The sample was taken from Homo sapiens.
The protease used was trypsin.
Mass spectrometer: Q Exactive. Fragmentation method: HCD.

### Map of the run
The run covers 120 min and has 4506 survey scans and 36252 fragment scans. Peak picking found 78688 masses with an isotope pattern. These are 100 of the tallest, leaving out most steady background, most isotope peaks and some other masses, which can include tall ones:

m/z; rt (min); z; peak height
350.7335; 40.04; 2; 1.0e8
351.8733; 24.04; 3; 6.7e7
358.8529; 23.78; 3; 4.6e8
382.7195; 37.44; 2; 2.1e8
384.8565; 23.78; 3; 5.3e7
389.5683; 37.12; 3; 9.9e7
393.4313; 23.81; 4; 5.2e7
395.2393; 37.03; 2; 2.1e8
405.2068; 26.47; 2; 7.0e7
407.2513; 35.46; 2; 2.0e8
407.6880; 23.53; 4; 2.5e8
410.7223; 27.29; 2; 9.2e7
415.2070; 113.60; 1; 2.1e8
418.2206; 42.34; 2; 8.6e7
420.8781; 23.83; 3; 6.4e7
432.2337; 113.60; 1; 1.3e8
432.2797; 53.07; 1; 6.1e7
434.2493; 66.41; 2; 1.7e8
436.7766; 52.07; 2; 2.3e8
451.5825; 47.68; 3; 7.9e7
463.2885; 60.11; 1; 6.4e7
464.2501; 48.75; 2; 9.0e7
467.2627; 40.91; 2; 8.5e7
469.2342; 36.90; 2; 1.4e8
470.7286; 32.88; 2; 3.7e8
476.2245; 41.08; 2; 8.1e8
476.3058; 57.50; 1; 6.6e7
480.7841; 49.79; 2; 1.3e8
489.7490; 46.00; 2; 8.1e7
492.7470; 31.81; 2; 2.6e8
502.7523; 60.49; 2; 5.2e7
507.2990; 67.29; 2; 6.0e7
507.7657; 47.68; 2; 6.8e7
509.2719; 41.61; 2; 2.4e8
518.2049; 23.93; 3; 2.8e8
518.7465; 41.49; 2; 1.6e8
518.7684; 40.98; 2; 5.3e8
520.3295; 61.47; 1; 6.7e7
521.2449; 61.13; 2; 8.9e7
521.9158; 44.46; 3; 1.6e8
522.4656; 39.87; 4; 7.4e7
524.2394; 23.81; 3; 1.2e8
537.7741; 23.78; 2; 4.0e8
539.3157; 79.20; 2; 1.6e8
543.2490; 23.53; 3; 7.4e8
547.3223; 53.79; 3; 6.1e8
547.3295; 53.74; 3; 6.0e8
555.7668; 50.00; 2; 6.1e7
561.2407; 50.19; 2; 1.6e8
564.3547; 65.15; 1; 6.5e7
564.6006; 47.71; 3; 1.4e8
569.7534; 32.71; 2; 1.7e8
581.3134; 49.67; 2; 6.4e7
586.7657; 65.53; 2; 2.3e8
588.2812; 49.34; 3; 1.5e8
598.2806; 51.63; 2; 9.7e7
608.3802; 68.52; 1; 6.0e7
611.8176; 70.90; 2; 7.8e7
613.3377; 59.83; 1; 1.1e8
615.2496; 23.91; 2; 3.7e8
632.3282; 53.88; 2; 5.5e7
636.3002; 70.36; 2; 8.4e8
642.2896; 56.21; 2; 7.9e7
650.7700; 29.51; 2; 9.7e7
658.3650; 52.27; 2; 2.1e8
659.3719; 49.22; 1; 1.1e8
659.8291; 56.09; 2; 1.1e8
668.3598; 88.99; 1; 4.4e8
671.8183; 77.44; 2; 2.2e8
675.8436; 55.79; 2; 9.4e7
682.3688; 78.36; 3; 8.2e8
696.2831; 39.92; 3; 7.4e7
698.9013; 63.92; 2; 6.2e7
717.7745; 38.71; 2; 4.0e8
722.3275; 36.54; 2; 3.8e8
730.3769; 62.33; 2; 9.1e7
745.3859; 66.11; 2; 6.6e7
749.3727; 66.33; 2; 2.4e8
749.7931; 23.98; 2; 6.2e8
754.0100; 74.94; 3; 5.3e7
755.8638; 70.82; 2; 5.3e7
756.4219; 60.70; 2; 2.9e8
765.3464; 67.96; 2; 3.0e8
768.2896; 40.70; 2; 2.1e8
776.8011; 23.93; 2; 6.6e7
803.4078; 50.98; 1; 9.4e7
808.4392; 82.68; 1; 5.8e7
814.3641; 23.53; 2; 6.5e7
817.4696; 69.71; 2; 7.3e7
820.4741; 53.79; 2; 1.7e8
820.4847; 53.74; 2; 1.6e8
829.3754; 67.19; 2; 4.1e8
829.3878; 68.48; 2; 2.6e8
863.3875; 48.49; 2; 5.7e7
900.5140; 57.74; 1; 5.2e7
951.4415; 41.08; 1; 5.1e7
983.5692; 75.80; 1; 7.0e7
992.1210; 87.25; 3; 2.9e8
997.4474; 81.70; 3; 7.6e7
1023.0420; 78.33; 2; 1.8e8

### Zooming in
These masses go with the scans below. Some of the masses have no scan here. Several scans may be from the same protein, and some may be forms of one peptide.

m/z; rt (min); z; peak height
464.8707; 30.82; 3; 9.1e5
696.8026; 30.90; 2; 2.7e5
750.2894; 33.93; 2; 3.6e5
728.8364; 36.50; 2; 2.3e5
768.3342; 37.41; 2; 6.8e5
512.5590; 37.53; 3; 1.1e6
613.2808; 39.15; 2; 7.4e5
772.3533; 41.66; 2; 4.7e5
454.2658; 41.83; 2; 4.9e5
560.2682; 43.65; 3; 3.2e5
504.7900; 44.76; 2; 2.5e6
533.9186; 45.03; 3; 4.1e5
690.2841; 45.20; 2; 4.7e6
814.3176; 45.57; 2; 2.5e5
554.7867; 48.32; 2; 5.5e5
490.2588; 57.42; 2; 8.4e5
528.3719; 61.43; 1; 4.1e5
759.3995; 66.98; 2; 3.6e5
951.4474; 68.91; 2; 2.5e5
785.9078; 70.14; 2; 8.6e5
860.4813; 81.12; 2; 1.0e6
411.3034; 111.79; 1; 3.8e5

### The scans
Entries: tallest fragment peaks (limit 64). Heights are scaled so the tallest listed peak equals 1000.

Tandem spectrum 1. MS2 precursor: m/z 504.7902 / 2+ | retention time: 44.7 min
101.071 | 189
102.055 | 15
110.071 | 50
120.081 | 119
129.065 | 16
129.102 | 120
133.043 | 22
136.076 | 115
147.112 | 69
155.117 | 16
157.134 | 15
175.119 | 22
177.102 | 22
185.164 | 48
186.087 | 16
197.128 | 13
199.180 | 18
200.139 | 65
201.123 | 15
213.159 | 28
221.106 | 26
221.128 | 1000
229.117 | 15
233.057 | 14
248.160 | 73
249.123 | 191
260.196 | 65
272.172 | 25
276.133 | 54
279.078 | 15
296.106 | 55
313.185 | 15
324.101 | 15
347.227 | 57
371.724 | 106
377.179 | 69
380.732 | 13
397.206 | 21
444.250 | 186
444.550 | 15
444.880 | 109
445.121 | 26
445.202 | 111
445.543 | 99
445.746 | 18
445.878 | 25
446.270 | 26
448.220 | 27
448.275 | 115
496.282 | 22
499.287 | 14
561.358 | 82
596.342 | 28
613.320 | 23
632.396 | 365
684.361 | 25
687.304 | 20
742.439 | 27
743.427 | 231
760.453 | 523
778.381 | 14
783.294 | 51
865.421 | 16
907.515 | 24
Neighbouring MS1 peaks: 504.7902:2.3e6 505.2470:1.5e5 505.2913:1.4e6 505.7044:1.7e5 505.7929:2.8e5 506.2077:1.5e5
Peak labels: y1 at 147.112 | y2 at 248.160 | y3 at 347.227 | y4 at 448.275 | y5 at 561.358 | y6 at 632.396 | y7 at 760.453 | y7++ at 380.732 | y8 at 907.515 | b2 at 249.123 | b3 at 377.179 | b4 at 448.220 | y1-H2O at 129.102 | y7-H2O at 742.439 | y7-NH3 at 743.427 | y7-H2O++ at 371.724 | y8-NH3++ at 445.746 | a2 at 221.128 | int. TV at 201.123 | int. FQ at 276.133 | int. QAI at 313.185 | immonium Q at 101.071 | immonium F at 120.081
Call: TFQAITVTK
P(correct): 0.99
Protein: Alpha-fetoprotein (AFP, P02771)

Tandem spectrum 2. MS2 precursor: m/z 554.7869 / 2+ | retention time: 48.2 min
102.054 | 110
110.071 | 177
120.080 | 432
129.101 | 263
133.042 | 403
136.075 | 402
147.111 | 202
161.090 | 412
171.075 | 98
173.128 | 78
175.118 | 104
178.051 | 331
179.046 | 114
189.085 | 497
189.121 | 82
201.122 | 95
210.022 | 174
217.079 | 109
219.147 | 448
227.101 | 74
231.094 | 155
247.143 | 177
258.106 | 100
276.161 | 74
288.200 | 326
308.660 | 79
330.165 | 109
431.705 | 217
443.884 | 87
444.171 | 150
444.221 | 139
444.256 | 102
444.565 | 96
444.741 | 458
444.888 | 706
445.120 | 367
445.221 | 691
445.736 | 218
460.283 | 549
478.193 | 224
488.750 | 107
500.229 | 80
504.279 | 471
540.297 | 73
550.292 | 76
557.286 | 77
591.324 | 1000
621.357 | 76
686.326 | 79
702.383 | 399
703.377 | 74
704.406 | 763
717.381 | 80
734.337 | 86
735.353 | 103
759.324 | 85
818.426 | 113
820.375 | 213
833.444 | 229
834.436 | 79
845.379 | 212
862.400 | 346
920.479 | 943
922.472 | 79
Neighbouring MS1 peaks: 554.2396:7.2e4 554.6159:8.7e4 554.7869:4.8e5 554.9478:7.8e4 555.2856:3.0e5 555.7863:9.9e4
Peak labels: y1 at 175.118 | y2 at 276.161 | y4 at 460.283 | y5 at 591.324 | y6 at 704.406 | y7 at 833.444 | y8 at 920.479 | b2 at 189.085 | b2-H2O at 171.075 | b3-H2O at 258.106 | b5-H2O at 500.229 | a2 at 161.090 | int. SEL at 330.165 | immonium E at 102.054
Call: TSSELMAITR
P(correct): 0.99
Protein: Alpha-fetoprotein (AFP, P02771)

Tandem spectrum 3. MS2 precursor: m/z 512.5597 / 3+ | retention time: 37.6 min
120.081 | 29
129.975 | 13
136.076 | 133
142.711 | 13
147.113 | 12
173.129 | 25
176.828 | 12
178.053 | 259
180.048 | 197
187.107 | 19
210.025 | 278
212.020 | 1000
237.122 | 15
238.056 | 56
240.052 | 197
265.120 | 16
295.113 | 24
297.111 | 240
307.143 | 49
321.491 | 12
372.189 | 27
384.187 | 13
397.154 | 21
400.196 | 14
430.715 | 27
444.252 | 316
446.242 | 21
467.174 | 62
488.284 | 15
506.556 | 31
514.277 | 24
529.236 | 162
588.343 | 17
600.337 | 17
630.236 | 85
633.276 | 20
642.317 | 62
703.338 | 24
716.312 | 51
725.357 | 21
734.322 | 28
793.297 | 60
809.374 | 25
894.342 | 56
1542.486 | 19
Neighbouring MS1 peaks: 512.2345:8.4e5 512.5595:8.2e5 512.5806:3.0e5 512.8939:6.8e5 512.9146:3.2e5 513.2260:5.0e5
Peak labels: y1 at 147.113 | y2 at 307.143 | y3 at 467.174 | y4 at 630.236 | y5 at 793.297 | y5++ at 397.154 | y6 at 894.342 | b3 at 400.196 | b4 at 529.236 | b4++ at 265.120 | b5 at 642.317 | b6++ at 372.189 | b6-H2O at 725.357 | p-H2O+++ at 506.556 | immonium Y at 136.076
Call: RENELTYYC[Carbamidomethyl]C[Carbamidomethyl]K
P(correct): 0.99
Protein: CD59 glycoprotein (CD59, P13987)

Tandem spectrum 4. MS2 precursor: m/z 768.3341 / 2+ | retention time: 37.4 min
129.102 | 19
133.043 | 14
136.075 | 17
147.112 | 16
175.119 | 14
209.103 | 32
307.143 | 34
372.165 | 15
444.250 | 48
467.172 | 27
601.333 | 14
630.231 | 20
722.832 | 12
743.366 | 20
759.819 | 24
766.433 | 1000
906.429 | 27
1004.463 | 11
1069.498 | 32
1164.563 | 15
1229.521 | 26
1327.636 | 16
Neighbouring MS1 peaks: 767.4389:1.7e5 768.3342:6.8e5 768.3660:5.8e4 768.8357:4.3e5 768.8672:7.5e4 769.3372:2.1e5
Same neutral mass as scan 3, at another charge and at about the same time. Recurring here: scan 3's y1, y2, y3 and y4.
Peak labels: y1 at 147.112 | y2 at 307.143 | y3 at 467.172 | y4 at 630.231 | b6 at 743.366 | b7 at 906.429 | b8 at 1069.498 | b9 at 1229.521 | y1-H2O at 129.102 | p-NH3++ at 759.819 | immonium C(cam) at 133.043 | immonium Y at 136.075
Call: RENELTYYC[Carbamidomethyl]C[Carbamidomethyl]K
P(correct): 0.99
Protein: CD59 glycoprotein (CD59, P13987)

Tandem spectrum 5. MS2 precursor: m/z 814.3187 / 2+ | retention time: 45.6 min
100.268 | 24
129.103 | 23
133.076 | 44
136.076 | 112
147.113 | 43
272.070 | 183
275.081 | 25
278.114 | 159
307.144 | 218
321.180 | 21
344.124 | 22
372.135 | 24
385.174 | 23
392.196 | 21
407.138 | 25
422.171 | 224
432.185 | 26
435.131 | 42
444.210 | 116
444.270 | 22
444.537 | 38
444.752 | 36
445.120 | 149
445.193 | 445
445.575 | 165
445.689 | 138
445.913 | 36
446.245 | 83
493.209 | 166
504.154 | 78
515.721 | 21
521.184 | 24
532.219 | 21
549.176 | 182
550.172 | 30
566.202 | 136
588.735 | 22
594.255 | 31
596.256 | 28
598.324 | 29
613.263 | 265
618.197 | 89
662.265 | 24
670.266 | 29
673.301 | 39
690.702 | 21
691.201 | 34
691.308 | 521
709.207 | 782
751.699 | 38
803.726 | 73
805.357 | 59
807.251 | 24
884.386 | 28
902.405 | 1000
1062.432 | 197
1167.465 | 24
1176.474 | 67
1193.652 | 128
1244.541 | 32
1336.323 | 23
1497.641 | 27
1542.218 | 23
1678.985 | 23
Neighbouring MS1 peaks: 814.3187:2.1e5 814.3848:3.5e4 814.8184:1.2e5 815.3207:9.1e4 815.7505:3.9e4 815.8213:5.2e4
Peak labels: y1 at 147.113 | y2 at 307.144 | y3 at 422.171 | y4 at 493.209 | y5 at 594.255 | y6 at 691.308 | y7 at 805.357 | y8 at 902.405 | y9 at 1062.432 | y10 at 1176.474 | y10++ at 588.735 | y11++ at 670.266 | b4 at 566.202 | y1-H2O at 129.103 | y6-H2O at 673.301 | y8-H2O at 884.386 | b2-NH3 at 272.070 | b3-NH3 at 435.131 | b4-NH3 at 549.176 | b5-NH3 at 709.207 | int. NC[Carbamidomethyl] at 275.081 | int. YN at 278.114 | int. NC[Carbamidomethyl]P at 372.135 | int. PTAD at 385.174 | immonium Y at 136.076
Call: QC[Carbamidomethyl]YNC[Carbamidomethyl]PNPTADC[Carbamidomethyl]K
P(correct): 0.99
Protein: CD59 glycoprotein (CD59, P13987)

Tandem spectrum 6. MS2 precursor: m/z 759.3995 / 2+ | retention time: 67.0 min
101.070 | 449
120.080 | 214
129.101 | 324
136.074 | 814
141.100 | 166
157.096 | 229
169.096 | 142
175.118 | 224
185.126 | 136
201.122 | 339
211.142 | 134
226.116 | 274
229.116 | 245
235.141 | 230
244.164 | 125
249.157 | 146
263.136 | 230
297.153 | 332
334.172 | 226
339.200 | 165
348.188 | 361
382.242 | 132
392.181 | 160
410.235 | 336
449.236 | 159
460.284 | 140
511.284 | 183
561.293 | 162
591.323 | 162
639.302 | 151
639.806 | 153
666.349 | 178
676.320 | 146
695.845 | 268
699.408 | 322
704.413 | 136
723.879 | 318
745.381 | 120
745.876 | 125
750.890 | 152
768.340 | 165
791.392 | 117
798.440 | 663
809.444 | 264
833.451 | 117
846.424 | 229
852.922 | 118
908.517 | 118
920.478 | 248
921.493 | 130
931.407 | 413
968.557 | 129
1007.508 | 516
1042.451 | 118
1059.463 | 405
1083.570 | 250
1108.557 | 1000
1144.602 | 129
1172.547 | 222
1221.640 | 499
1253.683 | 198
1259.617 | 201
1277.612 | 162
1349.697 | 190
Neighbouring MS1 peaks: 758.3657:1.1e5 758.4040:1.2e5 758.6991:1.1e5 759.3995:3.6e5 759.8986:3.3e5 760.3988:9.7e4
Relative to scan 2, the neutral mass is about 409.23 Da heavier. Recurring here: scan 2's y1, y4, y5, y7 and y8.
Peak labels: y1 at 175.118 | y4 at 460.284 | y5 at 591.323 | y7 at 833.451 | y8 at 920.478 | y9 at 1007.508 | y10 at 1108.557 | y11 at 1221.640 | y12 at 1349.697 | y13++ at 723.879 | b2 at 169.096 | b3 at 297.153 | b4 at 410.235 | b5 at 511.284 | y12-H2O++ at 666.349 | a2 at 141.100 | a4 at 382.242 | p-NH3++ at 750.890 | int. PQL at 339.200 | immonium Q at 101.070
Call: APQLTSSELMAITR
P(correct): 0.99
Protein: Alpha-fetoprotein (AFP, P02771)

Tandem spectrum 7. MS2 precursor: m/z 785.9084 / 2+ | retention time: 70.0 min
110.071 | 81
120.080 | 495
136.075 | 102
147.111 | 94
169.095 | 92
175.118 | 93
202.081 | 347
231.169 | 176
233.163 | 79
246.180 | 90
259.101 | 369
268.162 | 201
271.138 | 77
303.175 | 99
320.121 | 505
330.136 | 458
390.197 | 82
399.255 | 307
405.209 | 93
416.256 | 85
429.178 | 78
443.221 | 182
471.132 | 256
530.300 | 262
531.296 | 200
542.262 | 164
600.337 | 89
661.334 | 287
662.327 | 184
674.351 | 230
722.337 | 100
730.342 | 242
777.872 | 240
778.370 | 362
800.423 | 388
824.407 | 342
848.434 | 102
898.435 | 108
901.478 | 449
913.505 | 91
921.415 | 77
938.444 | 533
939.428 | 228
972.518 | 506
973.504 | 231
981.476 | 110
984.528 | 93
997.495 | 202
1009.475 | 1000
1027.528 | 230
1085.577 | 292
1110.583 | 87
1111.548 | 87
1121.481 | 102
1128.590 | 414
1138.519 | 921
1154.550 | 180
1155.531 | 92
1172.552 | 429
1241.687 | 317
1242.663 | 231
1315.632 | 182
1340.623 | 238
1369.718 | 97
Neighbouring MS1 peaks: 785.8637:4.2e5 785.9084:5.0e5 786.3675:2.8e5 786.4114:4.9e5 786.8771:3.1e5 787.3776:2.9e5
Peak labels: y1 at 175.118 | y10 at 1241.687 | y11 at 1369.718 | b2 at 202.081 | b3 at 330.136 | b4 at 443.221 | b10 at 1128.590 | y8-H2O at 997.495 | y9-NH3 at 1111.548 | b10-H2O at 1110.583 | immonium H at 110.071
Call: SNQLLQVMLTMHR
P(correct): 0.35
Protein: RAS guanyl-releasing protein 1 (RASGRP1, O95267), if the peptide is right

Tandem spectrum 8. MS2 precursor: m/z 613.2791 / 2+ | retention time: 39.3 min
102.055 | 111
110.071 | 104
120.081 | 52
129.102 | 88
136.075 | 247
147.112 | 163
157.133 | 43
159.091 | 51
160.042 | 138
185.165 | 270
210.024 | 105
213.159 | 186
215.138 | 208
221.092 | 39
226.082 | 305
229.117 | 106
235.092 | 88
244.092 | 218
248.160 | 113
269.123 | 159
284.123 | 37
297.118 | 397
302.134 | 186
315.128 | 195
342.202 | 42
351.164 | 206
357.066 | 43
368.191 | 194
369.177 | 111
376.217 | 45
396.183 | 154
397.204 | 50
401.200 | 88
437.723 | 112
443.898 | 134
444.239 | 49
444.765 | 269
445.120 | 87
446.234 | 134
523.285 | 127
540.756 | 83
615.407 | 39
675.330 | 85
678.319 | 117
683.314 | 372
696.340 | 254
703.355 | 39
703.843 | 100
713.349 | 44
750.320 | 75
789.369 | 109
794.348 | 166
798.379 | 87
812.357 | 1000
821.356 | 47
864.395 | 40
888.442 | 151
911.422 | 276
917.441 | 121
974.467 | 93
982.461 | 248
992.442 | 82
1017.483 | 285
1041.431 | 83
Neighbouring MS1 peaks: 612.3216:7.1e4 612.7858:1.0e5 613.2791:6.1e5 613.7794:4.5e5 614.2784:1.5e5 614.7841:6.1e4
Peak labels: y1 at 147.112 | y2 at 248.160 | y3 at 376.217 | y4 at 523.285 | y5 at 683.314 | y6 at 812.357 | y7 at 911.422 | y8 at 982.461 | b2 at 244.092 | b3 at 315.128 | y1-H2O at 129.102 | y6-H2O at 794.348 | b2-H2O at 226.082 | b3-H2O at 297.118 | b4-H2O at 396.183 | a1 at 102.055 | int. VE at 229.117 | immonium F at 120.081
Call: ENAVEC[Carbamidomethyl]FQTK
P(correct): 0.99
Protein: Alpha-fetoprotein (AFP, P02771)

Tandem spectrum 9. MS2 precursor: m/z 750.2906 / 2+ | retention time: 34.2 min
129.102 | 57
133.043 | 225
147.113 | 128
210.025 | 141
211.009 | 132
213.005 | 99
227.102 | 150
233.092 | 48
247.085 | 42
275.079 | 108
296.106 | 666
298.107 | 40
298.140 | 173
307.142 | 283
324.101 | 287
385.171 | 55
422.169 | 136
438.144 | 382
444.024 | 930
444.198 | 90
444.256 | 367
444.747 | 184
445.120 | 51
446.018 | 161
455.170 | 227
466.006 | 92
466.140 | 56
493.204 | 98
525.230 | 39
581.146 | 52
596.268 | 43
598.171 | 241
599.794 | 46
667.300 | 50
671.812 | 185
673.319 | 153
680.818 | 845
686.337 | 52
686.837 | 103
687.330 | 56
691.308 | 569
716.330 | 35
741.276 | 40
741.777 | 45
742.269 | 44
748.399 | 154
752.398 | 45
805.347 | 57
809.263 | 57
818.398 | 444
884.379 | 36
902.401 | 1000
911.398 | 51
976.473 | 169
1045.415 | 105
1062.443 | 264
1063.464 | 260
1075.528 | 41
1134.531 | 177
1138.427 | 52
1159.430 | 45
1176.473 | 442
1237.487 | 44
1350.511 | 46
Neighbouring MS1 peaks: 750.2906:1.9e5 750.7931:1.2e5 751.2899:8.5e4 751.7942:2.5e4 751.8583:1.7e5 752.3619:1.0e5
Against scan 5, the neutral mass is about 128.06 Da lighter. Recurring here: that scan's y2, y3, y4, y6, y7, y8, y9 and y10. Moved by the same mass: that scan's b4 to 438.144 (b3 here).
Peak labels: y1 at 147.113 | y2 at 307.142 | y3 at 422.169 | y4 at 493.204 | y6 at 691.308 | y7 at 805.347 | y8 at 902.401 | y9 at 1062.443 | y10 at 1176.473 | b2 at 324.101 | b3 at 438.144 | b4 at 598.171 | b6 at 809.263 | y1-H2O at 129.102 | y8-H2O at 884.379 | y9-NH3 at 1045.415 | y10-NH3 at 1159.430 | b4-NH3 at 581.146 | a1 at 133.043 | a2 at 296.106 | p-H2O++ at 741.276 | p-NH3++ at 741.777 | int. NC[Carbamidomethyl]-CO at 247.085 | int. NC[Carbamidomethyl] at 275.079 | int. PTAD at 385.171 | int. PNPTAD at 596.268
Call: C[Carbamidomethyl]YNC[Carbamidomethyl]PNPTADC[Carbamidomethyl]K
P(correct): 0.99
Protein: CD59 glycoprotein (CD59, P13987)

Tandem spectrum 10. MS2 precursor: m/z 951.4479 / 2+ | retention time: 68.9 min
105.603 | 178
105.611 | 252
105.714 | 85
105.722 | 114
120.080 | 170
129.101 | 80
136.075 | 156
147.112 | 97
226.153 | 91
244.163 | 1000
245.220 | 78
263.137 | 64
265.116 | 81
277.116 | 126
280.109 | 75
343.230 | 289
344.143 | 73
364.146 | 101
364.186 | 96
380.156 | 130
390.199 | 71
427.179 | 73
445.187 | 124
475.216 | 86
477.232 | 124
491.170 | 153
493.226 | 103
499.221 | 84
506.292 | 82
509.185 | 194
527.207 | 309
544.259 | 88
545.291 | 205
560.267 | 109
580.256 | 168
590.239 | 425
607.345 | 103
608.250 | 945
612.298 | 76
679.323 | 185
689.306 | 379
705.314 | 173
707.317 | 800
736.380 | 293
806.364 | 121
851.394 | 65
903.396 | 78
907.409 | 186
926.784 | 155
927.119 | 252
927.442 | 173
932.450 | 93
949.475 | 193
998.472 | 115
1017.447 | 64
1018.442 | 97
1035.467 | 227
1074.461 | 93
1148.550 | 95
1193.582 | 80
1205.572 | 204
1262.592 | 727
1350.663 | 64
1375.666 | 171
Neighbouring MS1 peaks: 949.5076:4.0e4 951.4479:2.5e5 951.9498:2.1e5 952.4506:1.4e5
Peak labels: y1 at 147.112 | y5 at 545.291 | y6 at 705.314 | y7 at 806.364 | y8 at 907.409 | y9 at 1035.467 | y10 at 1148.550 | y11 at 1205.572 | y12 at 1262.592 | y13 at 1375.666 | b4 at 527.207 | y1-H2O at 129.101 | y9-H2O at 1017.447 | y9-NH3 at 1018.442 | b3-H2O at 380.156 | int. SFE at 364.146 | int. FEI at 390.199 | int. SFEI at 477.232 | immonium F at 120.080 | immonium Y at 136.075
Call: YSFEIGGLQTTC[Carbamidomethyl]PDSVK
P(correct): 0.99
Protein: Alpha-N-acetylgalactosaminide alpha-2,6-sialyltransferase 1 (ST6GALNAC1, Q9NSC7)

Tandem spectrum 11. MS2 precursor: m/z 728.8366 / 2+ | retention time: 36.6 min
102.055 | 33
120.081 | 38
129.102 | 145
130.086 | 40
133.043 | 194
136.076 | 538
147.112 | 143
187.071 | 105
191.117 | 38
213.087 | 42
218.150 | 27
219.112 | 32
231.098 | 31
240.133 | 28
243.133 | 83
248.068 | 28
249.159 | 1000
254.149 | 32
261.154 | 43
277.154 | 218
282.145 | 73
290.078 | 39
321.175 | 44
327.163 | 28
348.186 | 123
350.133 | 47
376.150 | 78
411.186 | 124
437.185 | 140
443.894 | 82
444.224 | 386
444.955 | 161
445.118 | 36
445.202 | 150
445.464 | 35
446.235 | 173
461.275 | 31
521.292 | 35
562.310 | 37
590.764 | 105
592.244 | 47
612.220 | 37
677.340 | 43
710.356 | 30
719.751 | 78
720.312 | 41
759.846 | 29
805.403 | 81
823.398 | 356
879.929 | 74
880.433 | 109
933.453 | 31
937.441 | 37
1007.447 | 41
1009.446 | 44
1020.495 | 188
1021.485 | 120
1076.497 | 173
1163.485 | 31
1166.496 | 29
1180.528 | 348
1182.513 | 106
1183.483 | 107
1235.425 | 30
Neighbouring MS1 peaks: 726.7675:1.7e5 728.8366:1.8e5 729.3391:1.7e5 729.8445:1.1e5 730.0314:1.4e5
Peak labels: y1 at 147.112 | y2 at 261.154 | y3 at 348.186 | y4 at 461.275 | y5 at 562.310 | y6 at 677.340 | y7 at 805.403 | y8 at 933.453 | y9 at 1020.495 | y10 at 1180.528 | y10++ at 590.764 | b2 at 277.154 | b3 at 437.185 | y1-H2O at 129.102 | y1-NH3 at 130.086 | y10-NH3 at 1163.485 | a2 at 249.159 | int. C[Carbamidomethyl]S at 248.068 | immonium C(cam) at 133.043 | immonium Y at 136.076
Call: YIC[Carbamidomethyl]SQQDTLSNK
P(correct): 0.99
Protein: Alpha-fetoprotein (AFP, P02771)

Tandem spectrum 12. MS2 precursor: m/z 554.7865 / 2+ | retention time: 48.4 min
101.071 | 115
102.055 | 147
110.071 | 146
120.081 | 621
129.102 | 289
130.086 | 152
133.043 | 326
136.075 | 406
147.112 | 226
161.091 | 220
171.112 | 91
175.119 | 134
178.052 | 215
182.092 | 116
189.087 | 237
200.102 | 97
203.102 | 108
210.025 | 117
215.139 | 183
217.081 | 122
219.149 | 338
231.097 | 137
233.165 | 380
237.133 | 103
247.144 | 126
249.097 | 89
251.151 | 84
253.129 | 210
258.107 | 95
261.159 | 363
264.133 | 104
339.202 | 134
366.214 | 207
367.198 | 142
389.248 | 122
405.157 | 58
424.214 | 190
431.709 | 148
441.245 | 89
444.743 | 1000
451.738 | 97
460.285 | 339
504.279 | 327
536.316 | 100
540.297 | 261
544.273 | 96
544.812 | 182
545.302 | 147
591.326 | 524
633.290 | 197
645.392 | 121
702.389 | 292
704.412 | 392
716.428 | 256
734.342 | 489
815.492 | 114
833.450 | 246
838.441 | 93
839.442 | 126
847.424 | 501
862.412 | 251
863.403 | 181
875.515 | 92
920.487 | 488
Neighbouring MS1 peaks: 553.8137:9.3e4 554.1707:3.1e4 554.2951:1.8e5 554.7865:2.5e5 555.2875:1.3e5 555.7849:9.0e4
The same precursor as scan 2 and at about the same time. Recurring here: scan 2's b2, y1, y4, y5, y6, y7 and y8.
Peak labels: y1 at 175.119 | y3 at 389.248 | y4 at 460.285 | y5 at 591.326 | y6 at 704.412 | y7 at 833.450 | y8 at 920.487 | b2 at 189.087 | b4 at 405.157 | y8-H2O++ at 451.738 | b3-H2O at 258.107 | a2 at 161.091 | immonium E at 102.055
Call: TSSELMAITR
P(correct): 0.99
Protein: Alpha-fetoprotein (AFP, P02771)

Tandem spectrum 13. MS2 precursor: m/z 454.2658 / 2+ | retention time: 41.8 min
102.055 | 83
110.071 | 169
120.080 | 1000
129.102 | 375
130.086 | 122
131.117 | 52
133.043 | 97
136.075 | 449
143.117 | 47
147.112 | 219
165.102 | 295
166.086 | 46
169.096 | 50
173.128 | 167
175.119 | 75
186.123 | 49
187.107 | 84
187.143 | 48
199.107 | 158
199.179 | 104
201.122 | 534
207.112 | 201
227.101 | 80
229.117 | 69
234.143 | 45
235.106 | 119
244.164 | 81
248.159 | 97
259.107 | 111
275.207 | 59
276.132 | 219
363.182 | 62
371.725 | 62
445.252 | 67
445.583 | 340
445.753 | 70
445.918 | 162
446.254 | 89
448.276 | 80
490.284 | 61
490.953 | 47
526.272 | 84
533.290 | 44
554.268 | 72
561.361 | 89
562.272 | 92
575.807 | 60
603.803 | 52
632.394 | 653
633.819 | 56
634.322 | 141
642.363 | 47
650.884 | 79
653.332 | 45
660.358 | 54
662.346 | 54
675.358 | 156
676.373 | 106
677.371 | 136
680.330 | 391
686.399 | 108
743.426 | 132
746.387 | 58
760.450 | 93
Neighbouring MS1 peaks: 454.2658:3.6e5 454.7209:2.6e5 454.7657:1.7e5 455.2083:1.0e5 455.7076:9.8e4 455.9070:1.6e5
Relative to scan 1, this peptide measures about 101.05 Da lighter. Shared peaks include that scan's y1, y2, y4, y5, y6 and y7. Shifted by that mass: scan 1's b3 to 276.132 (b2 here).
Peak labels: y1 at 147.112 | y2 at 248.159 | y4 at 448.276 | y5 at 561.361 | y6 at 632.394 | y7 at 760.450 | b2 at 276.132 | y1-H2O at 129.102 | y1-NH3 at 130.086 | y7-NH3 at 743.426 | y7-H2O++ at 371.725 | b2-NH3 at 259.107 | b6-H2O at 642.363 | p-NH3++ at 445.753 | immonium F at 120.080
Call: FQAITVTK
P(correct): 0.99
Protein: Alpha-fetoprotein (AFP, P02771)

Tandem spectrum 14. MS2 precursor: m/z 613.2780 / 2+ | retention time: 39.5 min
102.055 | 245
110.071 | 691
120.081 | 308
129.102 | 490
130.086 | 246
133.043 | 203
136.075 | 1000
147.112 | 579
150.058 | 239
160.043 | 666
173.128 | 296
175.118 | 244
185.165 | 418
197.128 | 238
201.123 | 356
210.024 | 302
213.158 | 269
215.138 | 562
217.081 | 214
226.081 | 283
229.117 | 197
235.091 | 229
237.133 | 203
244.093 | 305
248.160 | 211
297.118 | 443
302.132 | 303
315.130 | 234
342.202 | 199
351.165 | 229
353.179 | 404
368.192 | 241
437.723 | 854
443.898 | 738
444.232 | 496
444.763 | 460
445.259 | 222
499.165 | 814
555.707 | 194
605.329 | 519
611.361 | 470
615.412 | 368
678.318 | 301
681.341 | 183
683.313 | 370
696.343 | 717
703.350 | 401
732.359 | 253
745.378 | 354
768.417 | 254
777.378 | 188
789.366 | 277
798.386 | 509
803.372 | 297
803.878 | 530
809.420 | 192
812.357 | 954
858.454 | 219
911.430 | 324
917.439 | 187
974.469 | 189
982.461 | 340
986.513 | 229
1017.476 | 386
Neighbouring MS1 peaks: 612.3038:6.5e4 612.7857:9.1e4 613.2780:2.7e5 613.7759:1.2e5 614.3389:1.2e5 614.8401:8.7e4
The same precursor as scan 8 and at about the same time. Recurring here: that scan's b2, b3, y1, y2, y5, y6, y7 and y8.
Peak labels: y1 at 147.112 | y2 at 248.160 | y5 at 683.313 | y6 at 812.357 | y7 at 911.430 | y8 at 982.461 | b2 at 244.093 | b3 at 315.130 | y1-H2O at 129.102 | y1-NH3 at 130.086 | b2-H2O at 226.081 | b3-H2O at 297.118 | a1 at 102.055 | immonium F at 120.081 | immonium C(cam) at 133.043
Call: ENAVEC[Carbamidomethyl]FQTK
P(correct): 0.99
Protein: Alpha-fetoprotein (AFP, P02771)

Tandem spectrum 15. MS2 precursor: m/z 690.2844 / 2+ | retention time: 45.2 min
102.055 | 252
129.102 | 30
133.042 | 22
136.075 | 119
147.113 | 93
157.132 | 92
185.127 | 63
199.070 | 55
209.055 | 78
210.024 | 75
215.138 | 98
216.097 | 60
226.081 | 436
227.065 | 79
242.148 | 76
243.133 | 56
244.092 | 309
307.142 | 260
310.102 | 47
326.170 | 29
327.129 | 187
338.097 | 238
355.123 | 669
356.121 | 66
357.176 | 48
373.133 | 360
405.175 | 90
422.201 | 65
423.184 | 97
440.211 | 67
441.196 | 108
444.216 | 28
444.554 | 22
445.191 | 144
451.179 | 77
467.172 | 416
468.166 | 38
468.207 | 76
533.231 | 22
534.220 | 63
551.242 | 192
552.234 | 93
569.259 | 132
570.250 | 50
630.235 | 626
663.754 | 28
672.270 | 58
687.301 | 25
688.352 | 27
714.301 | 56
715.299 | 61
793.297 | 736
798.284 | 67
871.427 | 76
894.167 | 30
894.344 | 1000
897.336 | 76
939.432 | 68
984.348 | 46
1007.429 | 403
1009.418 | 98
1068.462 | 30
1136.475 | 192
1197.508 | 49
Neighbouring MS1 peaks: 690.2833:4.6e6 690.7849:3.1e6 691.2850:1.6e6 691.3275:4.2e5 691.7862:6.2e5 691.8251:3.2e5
Against scan 4, the neutral mass is about 156.10 Da lighter. Recurring here: that scan's y1, y2, y3 and y4.
Peak labels: y1 at 147.113 | y2 at 307.142 | y3 at 467.172 | y4 at 630.235 | y5 at 793.297 | y6 at 894.344 | y7 at 1007.429 | y8 at 1136.475 | b2 at 244.092 | b3 at 373.133 | y1-H2O at 129.102 | b2-H2O at 226.081 | b2-NH3 at 227.065 | b3-H2O at 355.123 | b4-H2O at 468.207 | b5-H2O at 569.259 | a1 at 102.055 | a2 at 216.097 | int. LT at 215.138 | int. EL at 243.133 | int. NEL at 357.176 | immonium C(cam) at 133.042 | immonium Y at 136.075
Call: ENELTYYC[Carbamidomethyl]C[Carbamidomethyl]K
P(correct): 0.99
Protein: CD59 glycoprotein (CD59, P13987)

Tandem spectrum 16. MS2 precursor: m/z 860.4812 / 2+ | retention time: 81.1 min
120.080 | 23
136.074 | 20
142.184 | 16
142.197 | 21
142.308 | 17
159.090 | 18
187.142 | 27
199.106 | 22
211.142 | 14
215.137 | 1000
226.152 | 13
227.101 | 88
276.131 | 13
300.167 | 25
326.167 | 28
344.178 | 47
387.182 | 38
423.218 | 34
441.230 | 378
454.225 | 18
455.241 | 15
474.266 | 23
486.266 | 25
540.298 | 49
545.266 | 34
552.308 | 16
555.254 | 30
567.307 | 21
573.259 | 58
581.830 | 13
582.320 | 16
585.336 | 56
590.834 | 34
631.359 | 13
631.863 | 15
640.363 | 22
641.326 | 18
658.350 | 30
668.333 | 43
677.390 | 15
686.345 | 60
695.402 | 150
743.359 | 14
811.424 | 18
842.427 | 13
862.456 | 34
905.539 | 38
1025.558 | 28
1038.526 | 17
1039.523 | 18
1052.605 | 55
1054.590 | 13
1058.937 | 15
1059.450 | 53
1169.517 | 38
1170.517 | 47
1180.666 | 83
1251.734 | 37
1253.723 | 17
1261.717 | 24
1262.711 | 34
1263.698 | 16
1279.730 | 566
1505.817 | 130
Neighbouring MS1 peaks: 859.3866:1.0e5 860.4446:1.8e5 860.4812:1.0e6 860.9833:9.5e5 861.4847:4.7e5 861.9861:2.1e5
Peak labels: y2 at 215.137 | y3 at 344.178 | y4 at 441.230 | y5 at 540.298 | y9 at 1025.558 | b2 at 226.152 | b6 at 582.320 | b7 at 695.402 | b9 at 905.539 | b10 at 1052.605 | b11 at 1180.666 | b11++ at 590.834 | b12 at 1279.730 | b12++ at 640.363 | b14 at 1505.817 | y3-H2O at 326.167 | y4-H2O at 423.218 | b7-H2O at 677.390 | b11-H2O++ at 581.830 | b12-H2O at 1261.717 | b12-NH3 at 1262.711 | b12-H2O++ at 631.359 | a12 at 1251.734 | int. PT at 199.106 | int. IP at 211.142 | int. PE at 227.101 | int. FQ at 276.131 | int. QVPE at 454.225 | int. PLFQ at 486.266 | int. PTPASI at 567.307 | int. PLFQV at 585.336 | immonium F at 120.080 | b12-H2O++ iso1 at 631.863
Call: KPTPASIPLFQVPEPV
P(correct): 0.99
Protein: Alpha-fetoprotein (AFP, P02771)

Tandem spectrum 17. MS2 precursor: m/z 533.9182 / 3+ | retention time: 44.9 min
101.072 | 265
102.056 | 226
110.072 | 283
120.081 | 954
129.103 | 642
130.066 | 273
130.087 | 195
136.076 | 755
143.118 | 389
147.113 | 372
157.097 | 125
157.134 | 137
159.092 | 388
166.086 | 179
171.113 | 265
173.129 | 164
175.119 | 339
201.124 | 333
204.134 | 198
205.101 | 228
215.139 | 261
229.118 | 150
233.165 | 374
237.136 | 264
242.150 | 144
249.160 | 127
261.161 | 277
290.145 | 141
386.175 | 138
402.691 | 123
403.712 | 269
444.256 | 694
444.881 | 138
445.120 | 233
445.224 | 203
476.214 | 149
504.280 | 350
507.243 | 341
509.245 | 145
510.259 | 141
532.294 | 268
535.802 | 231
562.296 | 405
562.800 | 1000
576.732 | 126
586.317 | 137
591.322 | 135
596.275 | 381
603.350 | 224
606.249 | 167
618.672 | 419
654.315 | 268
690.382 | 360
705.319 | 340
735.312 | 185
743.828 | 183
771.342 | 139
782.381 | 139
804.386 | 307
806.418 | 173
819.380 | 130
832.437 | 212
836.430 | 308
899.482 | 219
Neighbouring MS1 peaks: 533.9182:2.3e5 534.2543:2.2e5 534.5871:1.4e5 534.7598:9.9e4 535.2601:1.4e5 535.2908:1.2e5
Peak labels: y1 at 147.113 | y5 at 507.243 | y6 at 654.315 | y7 at 782.381 | y13++ at 743.828 | b2 at 171.113 | y1-H2O at 129.103 | y1-NH3 at 130.087 | y2-NH3++ at 130.066 | y13-NH3++ at 735.312 | a2 at 143.118 | immonium Q at 101.072 | immonium E at 102.056 | immonium F at 120.081
Call: LGDRDFNQFSSGEK
P(correct): 0.80
Protein: Alpha-fetoprotein (AFP, P02771), if the peptide is right

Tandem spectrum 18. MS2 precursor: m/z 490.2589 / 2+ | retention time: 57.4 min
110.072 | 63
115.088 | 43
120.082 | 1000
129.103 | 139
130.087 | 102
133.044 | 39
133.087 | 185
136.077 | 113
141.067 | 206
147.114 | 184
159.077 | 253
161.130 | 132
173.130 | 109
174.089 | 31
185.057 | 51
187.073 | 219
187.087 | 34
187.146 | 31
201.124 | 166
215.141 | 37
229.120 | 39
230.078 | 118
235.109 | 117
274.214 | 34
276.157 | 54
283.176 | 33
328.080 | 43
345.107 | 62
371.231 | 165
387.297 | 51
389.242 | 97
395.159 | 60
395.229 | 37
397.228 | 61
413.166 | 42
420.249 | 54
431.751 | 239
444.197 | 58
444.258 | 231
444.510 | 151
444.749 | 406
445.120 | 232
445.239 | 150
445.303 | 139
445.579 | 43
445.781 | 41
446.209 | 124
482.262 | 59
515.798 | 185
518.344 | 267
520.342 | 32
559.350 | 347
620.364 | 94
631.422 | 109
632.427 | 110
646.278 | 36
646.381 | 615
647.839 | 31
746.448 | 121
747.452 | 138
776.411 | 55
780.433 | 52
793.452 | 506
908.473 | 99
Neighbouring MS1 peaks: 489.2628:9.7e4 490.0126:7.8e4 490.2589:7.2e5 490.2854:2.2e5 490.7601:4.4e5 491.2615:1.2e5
Peak labels: y1 at 147.114 | y2 at 276.157 | y3 at 389.242 | y5 at 559.350 | y6 at 646.381 | y7 at 793.452 | y7++ at 397.228 | y8 at 908.473 | b2 at 187.073 | y1-H2O at 129.103 | y1-NH3 at 130.087 | y3-H2O at 371.231 | a2 at 159.077 | int. FS at 235.109 | immonium F at 120.082
Call: ADFSGLLEK
P(correct): 0.99
Protein: Alpha-fetoprotein (AFP, P02771)

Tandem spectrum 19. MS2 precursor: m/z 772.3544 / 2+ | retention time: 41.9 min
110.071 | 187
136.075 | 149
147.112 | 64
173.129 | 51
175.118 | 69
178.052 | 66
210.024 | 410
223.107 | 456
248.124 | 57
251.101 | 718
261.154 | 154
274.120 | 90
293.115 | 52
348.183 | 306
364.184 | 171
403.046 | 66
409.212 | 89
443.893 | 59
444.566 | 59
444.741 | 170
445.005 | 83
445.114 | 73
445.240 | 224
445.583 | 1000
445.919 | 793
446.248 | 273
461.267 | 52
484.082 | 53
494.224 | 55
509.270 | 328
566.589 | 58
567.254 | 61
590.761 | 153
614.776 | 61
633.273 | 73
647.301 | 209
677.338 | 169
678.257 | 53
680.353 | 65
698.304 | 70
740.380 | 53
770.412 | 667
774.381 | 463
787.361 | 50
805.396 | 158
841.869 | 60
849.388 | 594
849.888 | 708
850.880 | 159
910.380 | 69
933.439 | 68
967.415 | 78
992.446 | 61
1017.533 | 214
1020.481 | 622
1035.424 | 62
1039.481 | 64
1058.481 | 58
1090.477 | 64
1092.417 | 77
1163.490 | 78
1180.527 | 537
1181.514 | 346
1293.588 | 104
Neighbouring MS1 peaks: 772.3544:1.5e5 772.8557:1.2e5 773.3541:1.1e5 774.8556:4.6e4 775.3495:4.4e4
Against scan 11, the neutral mass is about 87.04 Da heavier. The peaks in common include scan 11's y3, y4, y6, y7, y8, y9, y10 and y10++. Moved by the same mass: that scan's b2 to 364.184 (b3 here).
Peak labels: y1 at 147.112 | y2 at 261.154 | y3 at 348.183 | y4 at 461.267 | y6 at 677.338 | y7 at 805.396 | y8 at 933.439 | y9 at 1020.481 | y10 at 1180.527 | y10++ at 590.761 | y11 at 1293.588 | y11++ at 647.301 | b2 at 251.101 | b3 at 364.184 | y10-NH3 at 1163.490 | a2 at 223.107 | immonium Y at 136.075
Call: SYIC[Carbamidomethyl]SQQDTLSNK
P(correct): 0.99
Protein: Alpha-fetoprotein (AFP, P02771)

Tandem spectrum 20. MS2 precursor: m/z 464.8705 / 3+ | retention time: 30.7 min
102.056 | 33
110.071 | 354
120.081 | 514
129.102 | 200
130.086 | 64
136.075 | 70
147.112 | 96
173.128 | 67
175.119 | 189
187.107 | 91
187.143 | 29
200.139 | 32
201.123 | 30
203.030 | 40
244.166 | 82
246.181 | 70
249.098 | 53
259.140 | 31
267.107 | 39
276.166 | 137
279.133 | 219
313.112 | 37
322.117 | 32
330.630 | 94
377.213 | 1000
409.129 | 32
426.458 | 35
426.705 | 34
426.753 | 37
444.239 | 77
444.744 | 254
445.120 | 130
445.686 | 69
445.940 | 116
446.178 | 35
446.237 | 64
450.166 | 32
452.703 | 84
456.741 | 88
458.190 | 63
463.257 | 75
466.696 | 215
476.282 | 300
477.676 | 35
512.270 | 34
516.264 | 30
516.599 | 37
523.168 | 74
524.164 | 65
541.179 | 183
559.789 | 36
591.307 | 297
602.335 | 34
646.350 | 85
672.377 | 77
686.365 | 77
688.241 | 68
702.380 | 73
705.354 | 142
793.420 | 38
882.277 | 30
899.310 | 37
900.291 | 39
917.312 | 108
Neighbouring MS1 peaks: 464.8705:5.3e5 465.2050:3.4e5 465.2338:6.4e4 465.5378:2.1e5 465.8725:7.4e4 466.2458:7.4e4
Peak labels: y1 at 175.119 | y2 at 276.166 | y3 at 377.213 | y4 at 476.282 | y5 at 591.307 | y6 at 705.354 | b2 at 267.107 | b4 at 541.179 | b5 at 688.241 | b7 at 917.312 | y2-NH3 at 259.140 | b2-H2O at 249.098 | b3-H2O at 409.129 | b4-H2O at 523.168 | b7-H2O at 899.310 | b7-NH3 at 900.291 | a1 at 102.056 | int. VT-CO at 173.128 | int. VT at 201.123 | immonium H at 110.071 | immonium F at 120.081
Call: EHC[Carbamidomethyl]NFNDVTTR
P(correct): 0.99
Protein: CD59 glycoprotein (CD59, P13987)

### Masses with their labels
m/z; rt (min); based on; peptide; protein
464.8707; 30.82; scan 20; EHC[Carbamidomethyl]NFNDVTTR; CD59
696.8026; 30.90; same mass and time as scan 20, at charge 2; EHC[Carbamidomethyl]NFNDVTTR; CD59
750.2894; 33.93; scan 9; C[Carbamidomethyl]YNC[Carbamidomethyl]PNPTADC[Carbamidomethyl]K; CD59
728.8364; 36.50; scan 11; YIC[Carbamidomethyl]SQQDTLSNK; AFP
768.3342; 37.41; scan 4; RENELTYYC[Carbamidomethyl]C[Carbamidomethyl]K; CD59
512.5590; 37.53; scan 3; RENELTYYC[Carbamidomethyl]C[Carbamidomethyl]K; CD59
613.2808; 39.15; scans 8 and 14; ENAVEC[Carbamidomethyl]FQTK; AFP
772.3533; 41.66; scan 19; SYIC[Carbamidomethyl]SQQDTLSNK; AFP
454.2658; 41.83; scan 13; FQAITVTK; AFP
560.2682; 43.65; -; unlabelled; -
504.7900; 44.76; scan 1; TFQAITVTK; AFP
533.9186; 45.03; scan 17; LGDRDFNQFSSGEK (uncertain); AFP, if the peptide is right
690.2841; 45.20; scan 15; ENELTYYC[Carbamidomethyl]C[Carbamidomethyl]K; CD59
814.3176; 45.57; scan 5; QC[Carbamidomethyl]YNC[Carbamidomethyl]PNPTADC[Carbamidomethyl]K; CD59
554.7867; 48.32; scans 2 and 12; TSSELMAITR; AFP
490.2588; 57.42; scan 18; ADFSGLLEK; AFP
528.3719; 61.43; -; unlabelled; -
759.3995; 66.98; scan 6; APQLTSSELMAITR; AFP
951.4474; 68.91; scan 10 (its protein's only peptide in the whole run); YSFEIGGLQTTC[Carbamidomethyl]PDSVK; ST6GALNAC1 (rests on one peptide)
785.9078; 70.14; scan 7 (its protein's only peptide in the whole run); SNQLLQVMLTMHR (only a guess); RASGRP1, if the peptide is right (rests on one peptide)
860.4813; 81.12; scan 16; KPTPASIPLFQVPEPV; AFP
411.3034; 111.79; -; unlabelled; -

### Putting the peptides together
- Scans 1, 2, 6, 8, 11, 12, 13, 14, 16, 18 and 19: 9 peptides of Alpha-fetoprotein (AFP, P02771). These scans cover residues 130-145, 196-205, 234-242, 286-298, 439-452 and 573-581 of its 609 residues. Scan 17 may belong here too.
- Scans 3, 4, 5, 9, 15 and 20: 5 peptides of CD59 glycoprotein (CD59, P13987). These scans cover residues 27-39, 68-78 and 80-90 of its 128 residues.